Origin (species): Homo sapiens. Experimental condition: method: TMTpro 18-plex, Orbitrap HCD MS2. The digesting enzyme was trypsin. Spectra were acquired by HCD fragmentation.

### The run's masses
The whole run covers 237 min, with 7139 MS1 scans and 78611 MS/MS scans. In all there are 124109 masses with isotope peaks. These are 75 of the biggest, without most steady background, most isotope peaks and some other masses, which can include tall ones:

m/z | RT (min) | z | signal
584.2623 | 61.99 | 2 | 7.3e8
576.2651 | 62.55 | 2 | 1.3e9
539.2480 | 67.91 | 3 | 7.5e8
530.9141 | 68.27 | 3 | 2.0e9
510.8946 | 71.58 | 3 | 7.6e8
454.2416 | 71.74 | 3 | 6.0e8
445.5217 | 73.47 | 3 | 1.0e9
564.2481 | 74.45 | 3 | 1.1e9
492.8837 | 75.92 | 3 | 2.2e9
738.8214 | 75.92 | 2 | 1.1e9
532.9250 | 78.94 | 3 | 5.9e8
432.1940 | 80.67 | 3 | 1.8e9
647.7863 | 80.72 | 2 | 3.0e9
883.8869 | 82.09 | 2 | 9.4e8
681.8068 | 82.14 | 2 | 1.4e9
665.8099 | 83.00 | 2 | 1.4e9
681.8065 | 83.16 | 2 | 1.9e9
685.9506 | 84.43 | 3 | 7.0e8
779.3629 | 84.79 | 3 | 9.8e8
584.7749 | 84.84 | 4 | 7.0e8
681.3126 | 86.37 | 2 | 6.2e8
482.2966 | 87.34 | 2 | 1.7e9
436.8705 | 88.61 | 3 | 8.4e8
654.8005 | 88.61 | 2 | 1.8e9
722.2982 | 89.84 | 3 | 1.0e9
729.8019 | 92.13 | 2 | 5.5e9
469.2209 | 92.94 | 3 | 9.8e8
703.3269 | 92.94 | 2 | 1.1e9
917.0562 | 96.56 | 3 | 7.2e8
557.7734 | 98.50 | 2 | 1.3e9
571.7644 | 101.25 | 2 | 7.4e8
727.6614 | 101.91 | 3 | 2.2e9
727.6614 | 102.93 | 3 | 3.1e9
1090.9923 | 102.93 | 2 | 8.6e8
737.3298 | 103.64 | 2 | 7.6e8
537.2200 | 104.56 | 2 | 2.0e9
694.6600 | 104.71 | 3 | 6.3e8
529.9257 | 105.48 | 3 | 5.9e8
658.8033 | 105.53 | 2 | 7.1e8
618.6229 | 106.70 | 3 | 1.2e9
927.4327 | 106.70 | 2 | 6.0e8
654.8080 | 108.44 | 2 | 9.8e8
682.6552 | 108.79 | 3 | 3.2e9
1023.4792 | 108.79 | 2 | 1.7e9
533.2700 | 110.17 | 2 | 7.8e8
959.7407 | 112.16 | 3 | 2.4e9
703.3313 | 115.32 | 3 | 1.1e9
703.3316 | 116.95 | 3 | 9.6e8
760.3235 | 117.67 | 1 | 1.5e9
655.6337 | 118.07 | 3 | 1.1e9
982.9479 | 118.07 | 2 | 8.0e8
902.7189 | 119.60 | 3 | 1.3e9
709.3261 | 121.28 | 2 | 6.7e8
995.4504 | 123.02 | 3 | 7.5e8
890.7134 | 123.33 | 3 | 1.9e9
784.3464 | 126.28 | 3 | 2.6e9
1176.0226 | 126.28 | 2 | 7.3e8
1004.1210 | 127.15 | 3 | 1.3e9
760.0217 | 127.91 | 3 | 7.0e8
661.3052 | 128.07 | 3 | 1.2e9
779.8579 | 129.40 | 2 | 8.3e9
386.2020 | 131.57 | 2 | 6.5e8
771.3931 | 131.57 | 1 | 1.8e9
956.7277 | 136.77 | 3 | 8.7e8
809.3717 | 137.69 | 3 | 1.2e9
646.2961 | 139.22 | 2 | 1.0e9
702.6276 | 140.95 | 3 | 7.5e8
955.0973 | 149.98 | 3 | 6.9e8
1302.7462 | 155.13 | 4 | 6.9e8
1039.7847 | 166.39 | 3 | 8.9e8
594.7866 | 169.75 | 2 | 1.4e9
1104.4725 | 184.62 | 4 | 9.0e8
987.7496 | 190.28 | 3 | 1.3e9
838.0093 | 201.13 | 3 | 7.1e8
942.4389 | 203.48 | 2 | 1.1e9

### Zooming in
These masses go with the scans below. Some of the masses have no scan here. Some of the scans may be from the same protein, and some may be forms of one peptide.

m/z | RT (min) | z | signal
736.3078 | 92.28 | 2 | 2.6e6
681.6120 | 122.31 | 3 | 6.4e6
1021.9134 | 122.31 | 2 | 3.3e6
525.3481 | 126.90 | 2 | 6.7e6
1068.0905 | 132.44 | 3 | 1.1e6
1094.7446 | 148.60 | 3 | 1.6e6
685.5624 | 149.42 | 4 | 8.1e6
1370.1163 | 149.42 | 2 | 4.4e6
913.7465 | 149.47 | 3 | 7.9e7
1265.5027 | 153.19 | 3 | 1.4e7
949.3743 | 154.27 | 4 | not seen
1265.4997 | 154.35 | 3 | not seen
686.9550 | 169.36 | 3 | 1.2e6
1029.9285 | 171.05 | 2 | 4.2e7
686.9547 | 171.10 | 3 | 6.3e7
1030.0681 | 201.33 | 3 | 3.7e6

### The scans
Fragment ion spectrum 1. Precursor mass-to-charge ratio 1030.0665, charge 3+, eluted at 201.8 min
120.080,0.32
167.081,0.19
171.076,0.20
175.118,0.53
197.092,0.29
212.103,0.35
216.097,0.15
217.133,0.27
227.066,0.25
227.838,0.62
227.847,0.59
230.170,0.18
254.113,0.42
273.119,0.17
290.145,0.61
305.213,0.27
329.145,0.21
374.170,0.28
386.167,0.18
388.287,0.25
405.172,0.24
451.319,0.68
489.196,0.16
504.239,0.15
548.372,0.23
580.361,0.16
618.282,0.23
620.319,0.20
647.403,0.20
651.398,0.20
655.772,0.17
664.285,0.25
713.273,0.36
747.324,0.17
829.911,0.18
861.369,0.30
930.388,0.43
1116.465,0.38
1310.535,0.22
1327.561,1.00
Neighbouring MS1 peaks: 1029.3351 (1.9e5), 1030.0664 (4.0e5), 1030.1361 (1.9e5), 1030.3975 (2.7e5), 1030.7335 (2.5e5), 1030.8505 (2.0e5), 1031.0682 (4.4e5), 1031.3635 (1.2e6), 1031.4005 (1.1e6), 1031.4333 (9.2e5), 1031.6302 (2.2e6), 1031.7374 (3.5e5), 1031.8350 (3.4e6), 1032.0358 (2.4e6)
Proposed sequence: (ac)-ATGGGPFEDGM(ox)NDQDLPNWS(ph)NENVDDR (strong, 90%)
From: Pericentriolar material 1 protein (PCM1, Q15154)
Peak identities: y1 +R at 175.12 | y2 +D at 290.15 | y3 +D at 405.17 | y4 +V at 504.24 | y5 +N at 618.28 | y6 +E at 747.32 | y6^2 at 374.17 | y7 +N at 861.37 | y11^2 at 713.27 | b4 at 329.15 | b5 +G at 386.17 | y2-NH3 at 273.12 | y8-H3PO4 at 930.39 | y9-H3PO4 at 1116.47 | y11-H3PO4 at 1327.56 | y11-H3PO4^2 at 664.29 | b2-H2O at 197.09 | b3-H2O at 254.11 | internal-PN at 212.10 | internal-TGG at 216.10 | internal-PFED at 489.20 | F immonium at 120.08

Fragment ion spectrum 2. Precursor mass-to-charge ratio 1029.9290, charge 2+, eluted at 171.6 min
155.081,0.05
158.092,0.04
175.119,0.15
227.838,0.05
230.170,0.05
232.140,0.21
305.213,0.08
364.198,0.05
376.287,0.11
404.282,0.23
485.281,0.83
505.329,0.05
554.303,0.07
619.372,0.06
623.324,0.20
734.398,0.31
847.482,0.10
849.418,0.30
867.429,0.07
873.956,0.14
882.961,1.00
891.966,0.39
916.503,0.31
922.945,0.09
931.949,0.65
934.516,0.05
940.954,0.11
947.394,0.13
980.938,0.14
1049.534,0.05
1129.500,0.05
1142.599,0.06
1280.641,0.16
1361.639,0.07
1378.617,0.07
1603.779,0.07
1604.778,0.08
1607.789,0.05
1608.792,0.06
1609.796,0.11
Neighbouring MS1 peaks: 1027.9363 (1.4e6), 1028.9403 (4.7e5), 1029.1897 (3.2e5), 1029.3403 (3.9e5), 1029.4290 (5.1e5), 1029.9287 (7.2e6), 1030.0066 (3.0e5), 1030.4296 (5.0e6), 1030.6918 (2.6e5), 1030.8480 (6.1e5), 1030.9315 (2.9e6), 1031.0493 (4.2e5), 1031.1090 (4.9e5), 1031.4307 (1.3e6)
Proposed sequence: (tmtpro)-VTNDIS(ph)PES(ph)S(ph)PGVGR (very strong, 98%)
From: Pericentriolar material 1 protein (PCM1, Q15154)
Peak identities: y1 +R at 175.12 | y2 +G at 232.14 | y5 +PGV at 485.28 | b1 +(tmtpro)-V at 404.28 | b2 +T at 505.33 | b3 +N at 619.37 | b4 +D at 734.40 | b5 +I at 847.48 | y1-NH3 at 158.09 | y6-H3PO4 at 554.30 | y9-H3PO4 at 947.39 | b6-H3PO4 at 916.50 | b8-H3PO4 at 1142.60 | a1 at 376.29 | p-H3PO4^2 at 980.94 | internal-PG at 155.08 | tag ion at 305.21

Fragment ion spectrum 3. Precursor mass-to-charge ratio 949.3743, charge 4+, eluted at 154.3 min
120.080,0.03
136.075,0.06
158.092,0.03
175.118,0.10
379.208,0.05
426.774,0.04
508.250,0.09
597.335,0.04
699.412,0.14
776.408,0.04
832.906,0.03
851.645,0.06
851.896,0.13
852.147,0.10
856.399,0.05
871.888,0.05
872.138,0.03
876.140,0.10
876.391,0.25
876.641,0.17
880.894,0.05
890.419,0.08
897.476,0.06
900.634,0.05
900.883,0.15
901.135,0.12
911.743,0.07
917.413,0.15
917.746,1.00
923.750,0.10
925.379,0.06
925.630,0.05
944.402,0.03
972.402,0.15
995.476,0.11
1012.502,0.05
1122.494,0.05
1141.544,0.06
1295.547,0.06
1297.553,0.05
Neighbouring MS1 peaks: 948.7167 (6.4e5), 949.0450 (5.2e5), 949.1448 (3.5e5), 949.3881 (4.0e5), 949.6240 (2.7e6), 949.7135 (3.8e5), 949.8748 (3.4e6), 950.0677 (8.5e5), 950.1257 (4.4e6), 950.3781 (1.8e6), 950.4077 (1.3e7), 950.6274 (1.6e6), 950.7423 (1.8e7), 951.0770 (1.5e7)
Proposed sequence: (tmtpro)-K(tmtpro)DEET(ph)EES(ph)EYDS(ph)EHENS(ph)EPVTNIR (very weak, 20%); (tmtpro)-K(tmtpro)DEET(ph)EES(ph)EY(ph)DS(ph)EHENSEPVTNIR (very weak, 15%); (tmtpro)-K(tmtpro)DEET(ph)EESEY(ph)DS(ph)EHENS(ph)EPVTNIR (very weak, 10%); (tmtpro)-K(tmtpro)DEET(ph)EES(ph)EY(ph)DSEHENS(ph)EPVTNIR (very weak, 10%)
From: Pericentriolar material 1 protein (PCM1, Q15154), if the peptide is right
Peak identities for the leading candidate: y1 +R at 175.12 | y6 at 699.41 | b2^2 +(tmtpro)-K(tmtpro)D at 426.77 | y1-NH3 at 158.09 | y8-H3PO4 at 897.48 | b5-H3PO4^2 at 597.34 | Y immonium at 136.08

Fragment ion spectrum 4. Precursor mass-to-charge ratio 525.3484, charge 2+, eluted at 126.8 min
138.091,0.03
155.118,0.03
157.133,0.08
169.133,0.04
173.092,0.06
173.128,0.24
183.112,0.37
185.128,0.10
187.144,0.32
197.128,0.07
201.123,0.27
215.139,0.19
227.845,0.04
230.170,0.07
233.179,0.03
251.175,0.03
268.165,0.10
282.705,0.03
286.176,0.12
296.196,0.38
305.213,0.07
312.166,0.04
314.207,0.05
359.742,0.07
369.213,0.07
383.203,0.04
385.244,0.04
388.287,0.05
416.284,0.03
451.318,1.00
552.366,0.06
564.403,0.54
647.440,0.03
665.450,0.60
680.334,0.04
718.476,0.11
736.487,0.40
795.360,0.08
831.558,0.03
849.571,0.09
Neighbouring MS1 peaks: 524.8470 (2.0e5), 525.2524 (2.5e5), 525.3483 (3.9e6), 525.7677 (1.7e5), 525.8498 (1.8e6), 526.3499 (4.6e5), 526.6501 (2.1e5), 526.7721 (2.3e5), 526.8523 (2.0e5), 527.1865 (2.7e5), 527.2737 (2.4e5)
Proposed sequence: VTLATLK(tmtpro) (very strong, 99%)
From: Nucleophosmin (NPM1, P06748)
Peak identities: y1 +K(tmtpro) at 451.32 | y2 +L at 564.40 | y3 +T at 665.45 | y4 +A at 736.49 | y5 +L at 849.57 | b2 +VT at 201.12 | b3 +L at 314.21 | b4 +A at 385.24 | y3-H2O at 647.44 | y4-H2O at 718.48 | y4-H2O^2 at 359.74 | y5-H2O at 831.56 | y5-H2O^2 at 416.28 | b2-H2O at 183.11 | b3-H2O at 296.20 | a2 at 173.13 | internal-LA-CO at 157.13 | internal-AT at 173.09 | internal-LA at 185.13 | internal-TL-CO at 187.14 | internal-TL-H2O at 197.13 | internal-TL at 215.14 | internal-TLA-H2O at 268.17 | internal-TLA at 286.18 | tag ion at 305.21

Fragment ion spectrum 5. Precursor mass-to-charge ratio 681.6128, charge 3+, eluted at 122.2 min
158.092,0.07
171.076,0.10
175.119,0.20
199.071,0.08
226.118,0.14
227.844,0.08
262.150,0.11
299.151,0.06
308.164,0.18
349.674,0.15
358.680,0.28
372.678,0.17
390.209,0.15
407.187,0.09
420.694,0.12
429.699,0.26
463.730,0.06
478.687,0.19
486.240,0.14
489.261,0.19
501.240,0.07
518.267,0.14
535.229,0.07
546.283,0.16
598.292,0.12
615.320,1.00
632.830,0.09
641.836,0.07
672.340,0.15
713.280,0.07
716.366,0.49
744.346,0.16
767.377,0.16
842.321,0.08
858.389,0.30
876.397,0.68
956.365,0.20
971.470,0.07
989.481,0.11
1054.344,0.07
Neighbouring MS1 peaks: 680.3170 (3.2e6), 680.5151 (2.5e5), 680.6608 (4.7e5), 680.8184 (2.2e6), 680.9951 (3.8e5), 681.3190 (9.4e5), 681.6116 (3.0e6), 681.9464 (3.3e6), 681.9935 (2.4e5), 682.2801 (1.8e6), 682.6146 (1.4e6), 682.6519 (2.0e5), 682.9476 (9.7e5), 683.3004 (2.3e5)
Proposed sequence: (tmtpro)-S(ph)DGS(ph)ENLC(cam)TPQQSR (very strong, 99%)
From: Pericentriolar material 1 protein (PCM1, Q15154)
Peak identities: y1 +R at 175.12 | y2 +S at 262.15 | y3 +Q at 390.21 | y4 +Q at 518.27 | y5 +P at 615.32 | y5^2 at 308.16 | y6 +T at 716.37 | y7 +C(cam) at 876.40 | y8 +L at 989.48 | b6 at 1054.34 | y1-NH3 at 158.09 | y4-NH3 at 501.24 | y5-NH3 at 598.29 | y7-H2O at 858.39 | y7-H2O^2 at 429.70 | y8-H2O at 971.47 | y8-H2O^2 at 486.24 | b2-H3PO4 at 489.26 | b3-H3PO4 at 546.28 | b4-H3PO4 at 713.28 | b5-H3PO4 at 842.32 | b6-H3PO4 at 956.37 | internal-PQ at 226.12

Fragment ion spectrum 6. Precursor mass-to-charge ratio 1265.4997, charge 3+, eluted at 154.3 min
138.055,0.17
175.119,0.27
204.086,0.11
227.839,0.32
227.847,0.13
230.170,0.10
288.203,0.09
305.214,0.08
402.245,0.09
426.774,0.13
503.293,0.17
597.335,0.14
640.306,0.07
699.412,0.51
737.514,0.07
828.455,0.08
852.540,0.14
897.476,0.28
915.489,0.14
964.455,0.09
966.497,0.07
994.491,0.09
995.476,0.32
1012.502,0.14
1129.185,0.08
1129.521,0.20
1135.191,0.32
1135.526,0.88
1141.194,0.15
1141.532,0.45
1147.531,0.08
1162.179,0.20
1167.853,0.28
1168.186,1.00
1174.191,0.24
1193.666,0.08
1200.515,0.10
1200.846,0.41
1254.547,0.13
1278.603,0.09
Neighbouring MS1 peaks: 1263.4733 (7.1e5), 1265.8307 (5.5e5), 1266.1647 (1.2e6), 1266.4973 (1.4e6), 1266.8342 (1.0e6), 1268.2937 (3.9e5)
Proposed sequence: (tmtpro)-K(tmtpro)DEET(ph)EES(ph)EY(ph)DS(ph)EHENSEPVTNIR (weak, 50%); (tmtpro)-K(tmtpro)DEET(ph)EES(ph)EYDS(ph)EHENS(ph)EPVTNIR (very weak, 15%); (tmtpro)-K(tmtpro)DEET(ph)EESEY(ph)DS(ph)EHENS(ph)EPVTNIR (very weak, 10%); (tmtpro)-K(tmtpro)DEET(ph)EES(ph)EY(ph)DSEHENS(ph)EPVTNIR (very weak, 10%)
From: Pericentriolar material 1 protein (PCM1, Q15154)
Peak identities for the leading candidate: y1 +R at 175.12 | y2 +I at 288.20 | y3 +N at 402.25 | y4 +T at 503.29 | y6 +PV at 699.41 | y7 +E at 828.46 | y8 +S at 915.49 | b1 +(tmtpro)-K(tmtpro) at 737.51 | b2 +D at 852.54 | b2^2 at 426.77 | y8-H2O at 897.48 | y9-NH3 at 1012.50 | y11-NH3 at 1278.60 | b5-H3PO4 at 1193.67 | b5-H3PO4^2 at 597.34 | tag ion at 305.21

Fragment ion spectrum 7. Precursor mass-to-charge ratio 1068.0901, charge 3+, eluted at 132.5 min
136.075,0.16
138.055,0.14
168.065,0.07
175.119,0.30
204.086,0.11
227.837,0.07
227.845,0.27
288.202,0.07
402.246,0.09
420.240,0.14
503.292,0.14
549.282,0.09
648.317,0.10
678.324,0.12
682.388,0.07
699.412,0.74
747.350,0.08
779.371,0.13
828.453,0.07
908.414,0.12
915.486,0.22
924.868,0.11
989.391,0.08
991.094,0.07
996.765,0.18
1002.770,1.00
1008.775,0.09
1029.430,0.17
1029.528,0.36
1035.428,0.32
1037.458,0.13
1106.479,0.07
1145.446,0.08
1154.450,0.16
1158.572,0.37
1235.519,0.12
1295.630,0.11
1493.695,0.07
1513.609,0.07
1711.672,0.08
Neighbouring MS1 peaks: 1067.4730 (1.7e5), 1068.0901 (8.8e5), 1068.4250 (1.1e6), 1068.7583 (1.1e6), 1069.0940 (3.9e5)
Proposed sequence: (tmtpro)-DEETEES(ph)EYDS(ph)EHENSEPVTNIR (strong, 95%)
From: Pericentriolar material 1 protein (PCM1, Q15154)
Peak identities: y1 +R at 175.12 | y2 +I at 288.20 | y3 +N at 402.25 | y4 +T at 503.29 | y6 +PV at 699.41 | y7 +E at 828.45 | y8 +S at 915.49 | y9 +N at 1029.53 | y10 +E at 1158.57 | y11 +H at 1295.63 | y11^2 at 648.32 | b1 +(tmtpro)-D at 420.24 | b2 +E at 549.28 | b3 +E at 678.32 | b4 +T at 779.37 | b5 +E at 908.41 | b6 +E at 1037.46 | y6-NH3 at 682.39 | y13-H3PO4 at 1493.70 | y13-H3PO4^2 at 747.35 | b7-H3PO4 at 1106.48 | b8-H3PO4 at 1235.52 | b10-H3PO4 at 1513.61 | p-H3PO4^3 at 1035.43 | Y immonium at 136.08

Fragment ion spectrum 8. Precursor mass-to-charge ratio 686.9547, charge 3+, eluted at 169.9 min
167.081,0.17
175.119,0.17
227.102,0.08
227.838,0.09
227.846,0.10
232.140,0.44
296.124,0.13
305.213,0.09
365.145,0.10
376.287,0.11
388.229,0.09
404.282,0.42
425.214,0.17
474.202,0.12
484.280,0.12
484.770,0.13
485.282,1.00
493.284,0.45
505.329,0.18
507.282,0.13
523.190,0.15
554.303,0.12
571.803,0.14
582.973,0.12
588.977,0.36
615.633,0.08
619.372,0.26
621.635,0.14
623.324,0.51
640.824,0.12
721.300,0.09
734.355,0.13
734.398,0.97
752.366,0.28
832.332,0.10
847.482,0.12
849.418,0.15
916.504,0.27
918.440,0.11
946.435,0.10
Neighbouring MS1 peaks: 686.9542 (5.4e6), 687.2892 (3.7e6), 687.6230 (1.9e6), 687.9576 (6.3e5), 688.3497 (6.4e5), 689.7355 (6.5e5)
Same neutral mass as scan 2, in a different charge state, but 2 min earlier. Recurring here: that scan's b1, b2, b3, b4, b5, y1, y2 and y5.
Proposed sequence: (tmtpro)-VTNDIS(ph)PES(ph)S(ph)PGVGR (very strong, 99%)
From: Pericentriolar material 1 protein (PCM1, Q15154)
Peak identities: y1 +R at 175.12 | y2 +G at 232.14 | y4 +GV at 388.23 | y5 +P at 485.28 | y9^2 at 523.19 | b1 +(tmtpro)-V at 404.28 | b2 +T at 505.33 | b3 +N at 619.37 | b4 +D at 734.40 | b5 +I at 847.48 | y6-H3PO4 at 554.30 | y7-H3PO4 at 721.30 | y9-H3PO4^2 at 474.20 | b6-H3PO4 at 916.50 | a1 at 376.29 | internal-PE at 227.10 | tag ion at 305.21

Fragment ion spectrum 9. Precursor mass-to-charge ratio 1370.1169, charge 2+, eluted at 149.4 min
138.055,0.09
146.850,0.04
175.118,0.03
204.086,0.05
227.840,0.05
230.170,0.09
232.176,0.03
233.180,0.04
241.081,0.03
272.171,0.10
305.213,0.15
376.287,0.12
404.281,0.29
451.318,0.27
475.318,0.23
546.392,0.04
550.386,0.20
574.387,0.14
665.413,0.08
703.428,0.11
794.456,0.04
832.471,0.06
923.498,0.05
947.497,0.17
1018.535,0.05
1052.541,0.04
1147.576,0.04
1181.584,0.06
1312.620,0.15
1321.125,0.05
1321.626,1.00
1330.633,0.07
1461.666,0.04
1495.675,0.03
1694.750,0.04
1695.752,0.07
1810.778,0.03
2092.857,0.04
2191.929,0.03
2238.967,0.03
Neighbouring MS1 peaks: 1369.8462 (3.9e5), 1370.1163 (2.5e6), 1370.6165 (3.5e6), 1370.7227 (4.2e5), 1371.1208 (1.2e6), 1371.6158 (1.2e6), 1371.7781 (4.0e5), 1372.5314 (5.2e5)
Proposed sequence: (tmtpro)-VAVEEDAES(ph)EDEEEEDVK(tmtpro) (very strong, 99%)
From: Nucleophosmin (NPM1, P06748)
Peak identities: y1 +K(tmtpro) at 451.32 | y2 +V at 550.39 | y3 +D at 665.41 | y4 +E at 794.46 | y5 +E at 923.50 | y6 +E at 1052.54 | y7 +E at 1181.58 | b1 +(tmtpro)-V at 404.28 | b2 +A at 475.32 | b3 +V at 574.39 | b4 +E at 703.43 | b5 +E at 832.47 | b6 +D at 947.50 | b7 +A at 1018.54 | b8 +E at 1147.58 | y12-H3PO4 at 1694.75 | a1 at 376.29 | a3 at 546.39 | p-H3PO4^2 at 1321.13 | tag ion at 305.21 | y12-H3PO4 M+1 at 1695.75

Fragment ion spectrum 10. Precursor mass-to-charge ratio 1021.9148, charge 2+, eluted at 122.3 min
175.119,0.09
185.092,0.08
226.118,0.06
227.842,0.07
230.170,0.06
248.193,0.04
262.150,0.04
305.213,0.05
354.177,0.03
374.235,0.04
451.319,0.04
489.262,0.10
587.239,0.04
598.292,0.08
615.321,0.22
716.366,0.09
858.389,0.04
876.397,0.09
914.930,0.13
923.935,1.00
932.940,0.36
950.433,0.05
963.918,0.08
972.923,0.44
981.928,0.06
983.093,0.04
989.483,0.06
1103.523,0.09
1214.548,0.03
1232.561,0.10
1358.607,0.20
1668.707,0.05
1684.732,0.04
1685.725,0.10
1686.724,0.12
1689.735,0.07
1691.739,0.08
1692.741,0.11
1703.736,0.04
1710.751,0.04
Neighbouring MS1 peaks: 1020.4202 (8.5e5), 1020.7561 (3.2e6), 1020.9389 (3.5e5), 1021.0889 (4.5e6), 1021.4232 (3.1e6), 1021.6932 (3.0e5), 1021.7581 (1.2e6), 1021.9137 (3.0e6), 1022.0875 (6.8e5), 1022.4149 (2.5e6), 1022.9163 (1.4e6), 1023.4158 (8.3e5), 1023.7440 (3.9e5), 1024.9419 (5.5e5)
The same neutral mass as scan 5, in a different charge state and at about the same time. The peaks in common include that scan's y1, y2, y5, y6, y7 and y8.
Proposed sequence: (tmtpro)-S(ph)DGS(ph)ENLC(cam)TPQQSR (very strong, 99%)
From: Pericentriolar material 1 protein (PCM1, Q15154)
Peak identities: y1 +R at 175.12 | y2 +S at 262.15 | y5 +PQQ at 615.32 | y6 +T at 716.37 | y7 +C(cam) at 876.40 | y8 +L at 989.48 | y9 +N at 1103.52 | y10 +E at 1232.56 | b2 +(tmtpro)-S(ph)D at 587.24 | y5-NH3 at 598.29 | y7-H2O at 858.39 | y10-H2O at 1214.55 | y12-H3PO4 at 1358.61 | b2-H3PO4 at 489.26 | p-H3PO4^2 at 972.92 | internal-PQQ at 354.18 | tag ion at 305.21

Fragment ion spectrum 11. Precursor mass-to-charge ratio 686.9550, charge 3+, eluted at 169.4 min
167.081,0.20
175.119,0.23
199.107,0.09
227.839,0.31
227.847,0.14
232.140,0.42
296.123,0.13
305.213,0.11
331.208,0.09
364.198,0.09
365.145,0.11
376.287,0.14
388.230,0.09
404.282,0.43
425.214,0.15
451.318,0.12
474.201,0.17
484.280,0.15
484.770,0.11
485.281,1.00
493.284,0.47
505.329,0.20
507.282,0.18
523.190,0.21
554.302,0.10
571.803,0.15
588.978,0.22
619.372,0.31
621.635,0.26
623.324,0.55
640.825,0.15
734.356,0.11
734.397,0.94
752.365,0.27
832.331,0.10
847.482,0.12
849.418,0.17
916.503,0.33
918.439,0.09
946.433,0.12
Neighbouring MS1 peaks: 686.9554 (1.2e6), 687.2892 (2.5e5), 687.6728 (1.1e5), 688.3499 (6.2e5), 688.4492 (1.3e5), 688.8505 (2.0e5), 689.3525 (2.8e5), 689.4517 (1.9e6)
The same neutral mass as scan 2, at another charge, but 2 min earlier. The peaks in common include that scan's b1, b2, b3, b4, b5, y1, y2 and y5.
Proposed sequence: (tmtpro)-VTNDIS(ph)PES(ph)S(ph)PGVGR (very strong, 99%)
From: Pericentriolar material 1 protein (PCM1, Q15154)
Peak identities: y1 +R at 175.12 | y2 +G at 232.14 | y3 +V at 331.21 | y4 +G at 388.23 | y5 +P at 485.28 | y9^2 at 523.19 | b1 +(tmtpro)-V at 404.28 | b2 +T at 505.33 | b3 +N at 619.37 | b4 +D at 734.40 | b5 +I at 847.48 | y6-H3PO4 at 554.30 | y9-H3PO4^2 at 474.20 | b6-H3PO4 at 916.50 | a1 at 376.29 | tag ion at 305.21

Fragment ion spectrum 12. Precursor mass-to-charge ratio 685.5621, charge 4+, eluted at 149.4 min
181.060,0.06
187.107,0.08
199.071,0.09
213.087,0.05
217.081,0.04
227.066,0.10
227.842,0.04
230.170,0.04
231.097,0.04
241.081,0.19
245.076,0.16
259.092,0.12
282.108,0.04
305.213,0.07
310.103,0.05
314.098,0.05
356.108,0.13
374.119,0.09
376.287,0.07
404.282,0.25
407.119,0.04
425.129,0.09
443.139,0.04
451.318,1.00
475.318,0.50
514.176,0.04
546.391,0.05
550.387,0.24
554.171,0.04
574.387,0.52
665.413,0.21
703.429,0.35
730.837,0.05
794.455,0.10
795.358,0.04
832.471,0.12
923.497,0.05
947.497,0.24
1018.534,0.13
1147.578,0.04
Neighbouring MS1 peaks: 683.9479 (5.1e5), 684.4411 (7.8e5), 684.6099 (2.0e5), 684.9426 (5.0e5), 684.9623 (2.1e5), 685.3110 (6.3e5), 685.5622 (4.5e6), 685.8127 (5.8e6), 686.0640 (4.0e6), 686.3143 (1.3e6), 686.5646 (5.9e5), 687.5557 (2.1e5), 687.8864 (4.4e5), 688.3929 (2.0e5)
Same neutral mass as scan 9, at another charge and at about the same time. The peaks in common include scan 9's b6, b7, b8, y1, y2, y3, y4 and y5.
Proposed sequence: (tmtpro)-VAVEEDAES(ph)EDEEEEDVK(tmtpro) (very strong, 99%)
From: Nucleophosmin (NPM1, P06748)
Peak identities: y1 +K(tmtpro) at 451.32 | y2 +V at 550.39 | y3 +D at 665.41 | y4 +E at 794.46 | y5 +E at 923.50 | b1 +(tmtpro)-V at 404.28 | b2 +A at 475.32 | b3 +V at 574.39 | b4 +E at 703.43 | b5 +E at 832.47 | b6 +D at 947.50 | b7 +A at 1018.53 | b8 +E at 1147.58 | a1 at 376.29 | a3 at 546.39 | internal-ED-CO at 217.08 | internal-ED-H2O at 227.07 | internal-EE-CO at 231.10 | internal-EE-H2O at 241.08 | internal-ED at 245.08 | internal-EE at 259.09 | internal-EED-H2O at 356.11 | internal-EED at 374.12 | tag ion at 305.21

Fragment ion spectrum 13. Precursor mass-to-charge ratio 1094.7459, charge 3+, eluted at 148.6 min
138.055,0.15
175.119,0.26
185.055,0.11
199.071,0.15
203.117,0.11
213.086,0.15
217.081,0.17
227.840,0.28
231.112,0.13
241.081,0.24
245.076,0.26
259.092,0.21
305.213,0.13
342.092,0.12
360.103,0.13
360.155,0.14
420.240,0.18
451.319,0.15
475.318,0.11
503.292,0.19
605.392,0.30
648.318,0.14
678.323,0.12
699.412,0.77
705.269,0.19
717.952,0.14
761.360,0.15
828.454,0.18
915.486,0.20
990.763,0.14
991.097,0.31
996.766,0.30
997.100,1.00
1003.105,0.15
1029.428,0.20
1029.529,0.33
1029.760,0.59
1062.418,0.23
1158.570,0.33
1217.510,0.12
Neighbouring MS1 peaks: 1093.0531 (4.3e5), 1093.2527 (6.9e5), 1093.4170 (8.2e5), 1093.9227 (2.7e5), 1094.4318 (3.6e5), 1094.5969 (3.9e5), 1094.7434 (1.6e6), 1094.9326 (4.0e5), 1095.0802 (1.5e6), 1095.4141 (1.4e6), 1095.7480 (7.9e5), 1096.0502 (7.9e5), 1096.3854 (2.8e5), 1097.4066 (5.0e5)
Proposed sequence: (tmtpro)-DEET(ph)EES(ph)EYDS(ph)EHENSEPVTNIR (weak, 45%); (tmtpro)-DEET(ph)EESEY(ph)DS(ph)EHENSEPVTNIR (very weak, 30%); (tmtpro)-DEET(ph)EES(ph)EY(ph)DSEHENSEPVTNIR (very weak, 20%)
From: Pericentriolar material 1 protein (PCM1, Q15154)
Peak identities for the leading candidate: y1 +R at 175.12 | y4 +TNI at 503.29 | y6 +PV at 699.41 | y7 +E at 828.45 | y8 +S at 915.49 | y9 +N at 1029.53 | y10 +E at 1158.57 | y11^2 +H at 648.32 | b1 +(tmtpro)-D at 420.24 | b3 +EE at 678.32 | b4-H3PO4 at 761.36 | tag ion at 305.21

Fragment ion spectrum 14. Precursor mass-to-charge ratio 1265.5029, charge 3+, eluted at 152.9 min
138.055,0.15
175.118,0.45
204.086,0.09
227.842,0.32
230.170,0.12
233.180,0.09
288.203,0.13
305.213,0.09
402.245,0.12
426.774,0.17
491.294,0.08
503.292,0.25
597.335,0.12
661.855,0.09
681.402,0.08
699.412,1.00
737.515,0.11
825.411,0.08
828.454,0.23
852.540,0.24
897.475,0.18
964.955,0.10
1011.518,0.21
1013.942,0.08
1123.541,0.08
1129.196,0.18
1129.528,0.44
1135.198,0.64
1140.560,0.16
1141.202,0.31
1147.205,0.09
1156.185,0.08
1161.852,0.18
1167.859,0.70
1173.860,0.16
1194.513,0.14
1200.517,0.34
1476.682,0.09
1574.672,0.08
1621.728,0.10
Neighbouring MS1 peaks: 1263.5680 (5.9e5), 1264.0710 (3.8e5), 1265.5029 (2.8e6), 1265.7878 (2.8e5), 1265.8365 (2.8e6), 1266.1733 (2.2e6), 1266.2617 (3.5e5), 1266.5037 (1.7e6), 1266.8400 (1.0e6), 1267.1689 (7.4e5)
Proposed sequence: (tmtpro)-K(tmtpro)DEET(ph)EES(ph)EYDS(ph)EHENS(ph)EPVTNIR (weak, 40%); (tmtpro)-K(tmtpro)DEET(ph)EESEY(ph)DS(ph)EHENS(ph)EPVTNIR (very weak, 30%); (tmtpro)-K(tmtpro)DEET(ph)EES(ph)EY(ph)DSEHENS(ph)EPVTNIR (very weak, 25%)
From: Pericentriolar material 1 protein (PCM1, Q15154)
Peak identities for the leading candidate: y1 +R at 175.12 | y2 +I at 288.20 | y3 +N at 402.25 | y4 +T at 503.29 | y6 +PV at 699.41 | y7 +E at 828.45 | b1 +(tmtpro)-K(tmtpro) at 737.52 | b2 +D at 852.54 | b2^2 at 426.77 | b3^2 +E at 491.29 | y6-H2O at 681.40 | y8-H3PO4 at 897.48 | y9-H3PO4 at 1011.52 | y10-H3PO4 at 1140.56 | b5-H3PO4^2 at 597.34 | b6-H3PO4^2 at 661.86 | tag ion at 305.21

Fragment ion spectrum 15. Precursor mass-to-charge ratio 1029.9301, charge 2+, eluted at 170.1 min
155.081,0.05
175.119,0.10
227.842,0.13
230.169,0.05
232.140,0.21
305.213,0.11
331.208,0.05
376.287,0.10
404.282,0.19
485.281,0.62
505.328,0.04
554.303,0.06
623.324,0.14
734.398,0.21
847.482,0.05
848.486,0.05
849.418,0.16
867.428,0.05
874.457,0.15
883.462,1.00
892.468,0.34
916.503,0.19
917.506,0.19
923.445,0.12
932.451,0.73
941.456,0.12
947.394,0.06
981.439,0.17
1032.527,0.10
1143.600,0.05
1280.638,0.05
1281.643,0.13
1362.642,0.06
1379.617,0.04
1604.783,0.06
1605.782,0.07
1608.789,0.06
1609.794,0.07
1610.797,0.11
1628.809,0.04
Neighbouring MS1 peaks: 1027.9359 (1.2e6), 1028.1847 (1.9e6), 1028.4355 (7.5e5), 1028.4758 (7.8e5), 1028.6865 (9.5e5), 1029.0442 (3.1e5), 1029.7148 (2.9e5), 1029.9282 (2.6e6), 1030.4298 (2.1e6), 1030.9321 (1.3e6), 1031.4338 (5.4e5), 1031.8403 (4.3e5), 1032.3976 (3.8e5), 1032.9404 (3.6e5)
The same precursor as scan 2. Shared peaks include scan 2's b1, b2, b4, b5, y1, y2 and y5.
Proposed sequence: (tmtpro)-VTNDIS(ph)PES(ph)S(ph)PGVGR (very strong, 99%)
From: Pericentriolar material 1 protein (PCM1, Q15154)
Peak identities: y1 +R at 175.12 | y2 +G at 232.14 | y3 +V at 331.21 | y5 +PG at 485.28 | b1 +(tmtpro)-V at 404.28 | b2 +T at 505.33 | b4 +ND at 734.40 | b5 +I at 847.48 | y6-H3PO4 at 554.30 | y9-H3PO4 at 947.39 | b6-H3PO4 at 916.50 | a1 at 376.29 | tag ion at 305.21 | b6-H3PO4 M+1 at 917.51

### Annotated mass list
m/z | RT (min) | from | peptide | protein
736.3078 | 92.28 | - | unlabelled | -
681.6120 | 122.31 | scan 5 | (tmtpro)-S(ph)DGS(ph)ENLC(cam)TPQQSR | PCM1
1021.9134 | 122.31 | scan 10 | (tmtpro)-S(ph)DGS(ph)ENLC(cam)TPQQSR | PCM1
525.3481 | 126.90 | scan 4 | VTLATLK(tmtpro) | NPM1
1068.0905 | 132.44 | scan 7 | (tmtpro)-DEETEES(ph)EYDS(ph)EHENSEPVTNIR | PCM1
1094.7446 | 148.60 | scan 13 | (tmtpro)-DEET(ph)EES(ph)EYDS(ph)EHENSEPVTNIR (site uncertain) | PCM1
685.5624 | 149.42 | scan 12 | (tmtpro)-VAVEEDAES(ph)EDEEEEDVK(tmtpro) | NPM1
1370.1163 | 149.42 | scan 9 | (tmtpro)-VAVEEDAES(ph)EDEEEEDVK(tmtpro) | NPM1
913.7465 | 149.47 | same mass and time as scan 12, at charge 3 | (tmtpro)-VAVEEDAES(ph)EDEEEEDVK(tmtpro) | NPM1
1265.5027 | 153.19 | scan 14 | (tmtpro)-K(tmtpro)DEET(ph)EES(ph)EYDS(ph)EHENS(ph)EPVTNIR (site uncertain) | PCM1
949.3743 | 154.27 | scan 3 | (tmtpro)-K(tmtpro)DEET(ph)EES(ph)EYDS(ph)EHENS(ph)EPVTNIR (only a guess) | PCM1, if the peptide is right
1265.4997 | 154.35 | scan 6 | (tmtpro)-K(tmtpro)DEET(ph)EES(ph)EY(ph)DS(ph)EHENSEPVTNIR (site uncertain) | PCM1
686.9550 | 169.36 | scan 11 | (tmtpro)-VTNDIS(ph)PES(ph)S(ph)PGVGR | PCM1
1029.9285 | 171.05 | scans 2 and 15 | (tmtpro)-VTNDIS(ph)PES(ph)S(ph)PGVGR | PCM1
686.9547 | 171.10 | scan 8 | (tmtpro)-VTNDIS(ph)PES(ph)S(ph)PGVGR | PCM1
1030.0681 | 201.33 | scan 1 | (ac)-ATGGGPFEDGM(ox)NDQDLPNWS(ph)NENVDDR | PCM1

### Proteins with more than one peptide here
- Scans 1, 2, 5, 6, 7, 8, 10, 11, 13, 14 and 15: 5 peptides of Pericentriolar material 1 protein (PCM1, Q15154). These scans cover residues 2-28, 60-74, 526-549 and 869-882 of its 2024 residues. Scan 3 may belong here too.
- Scans 4, 9 and 12: 2 peptides of Nucleophosmin (NPM1, P06748). These scans cover residues 74-80 and 117-134 of its 294 residues.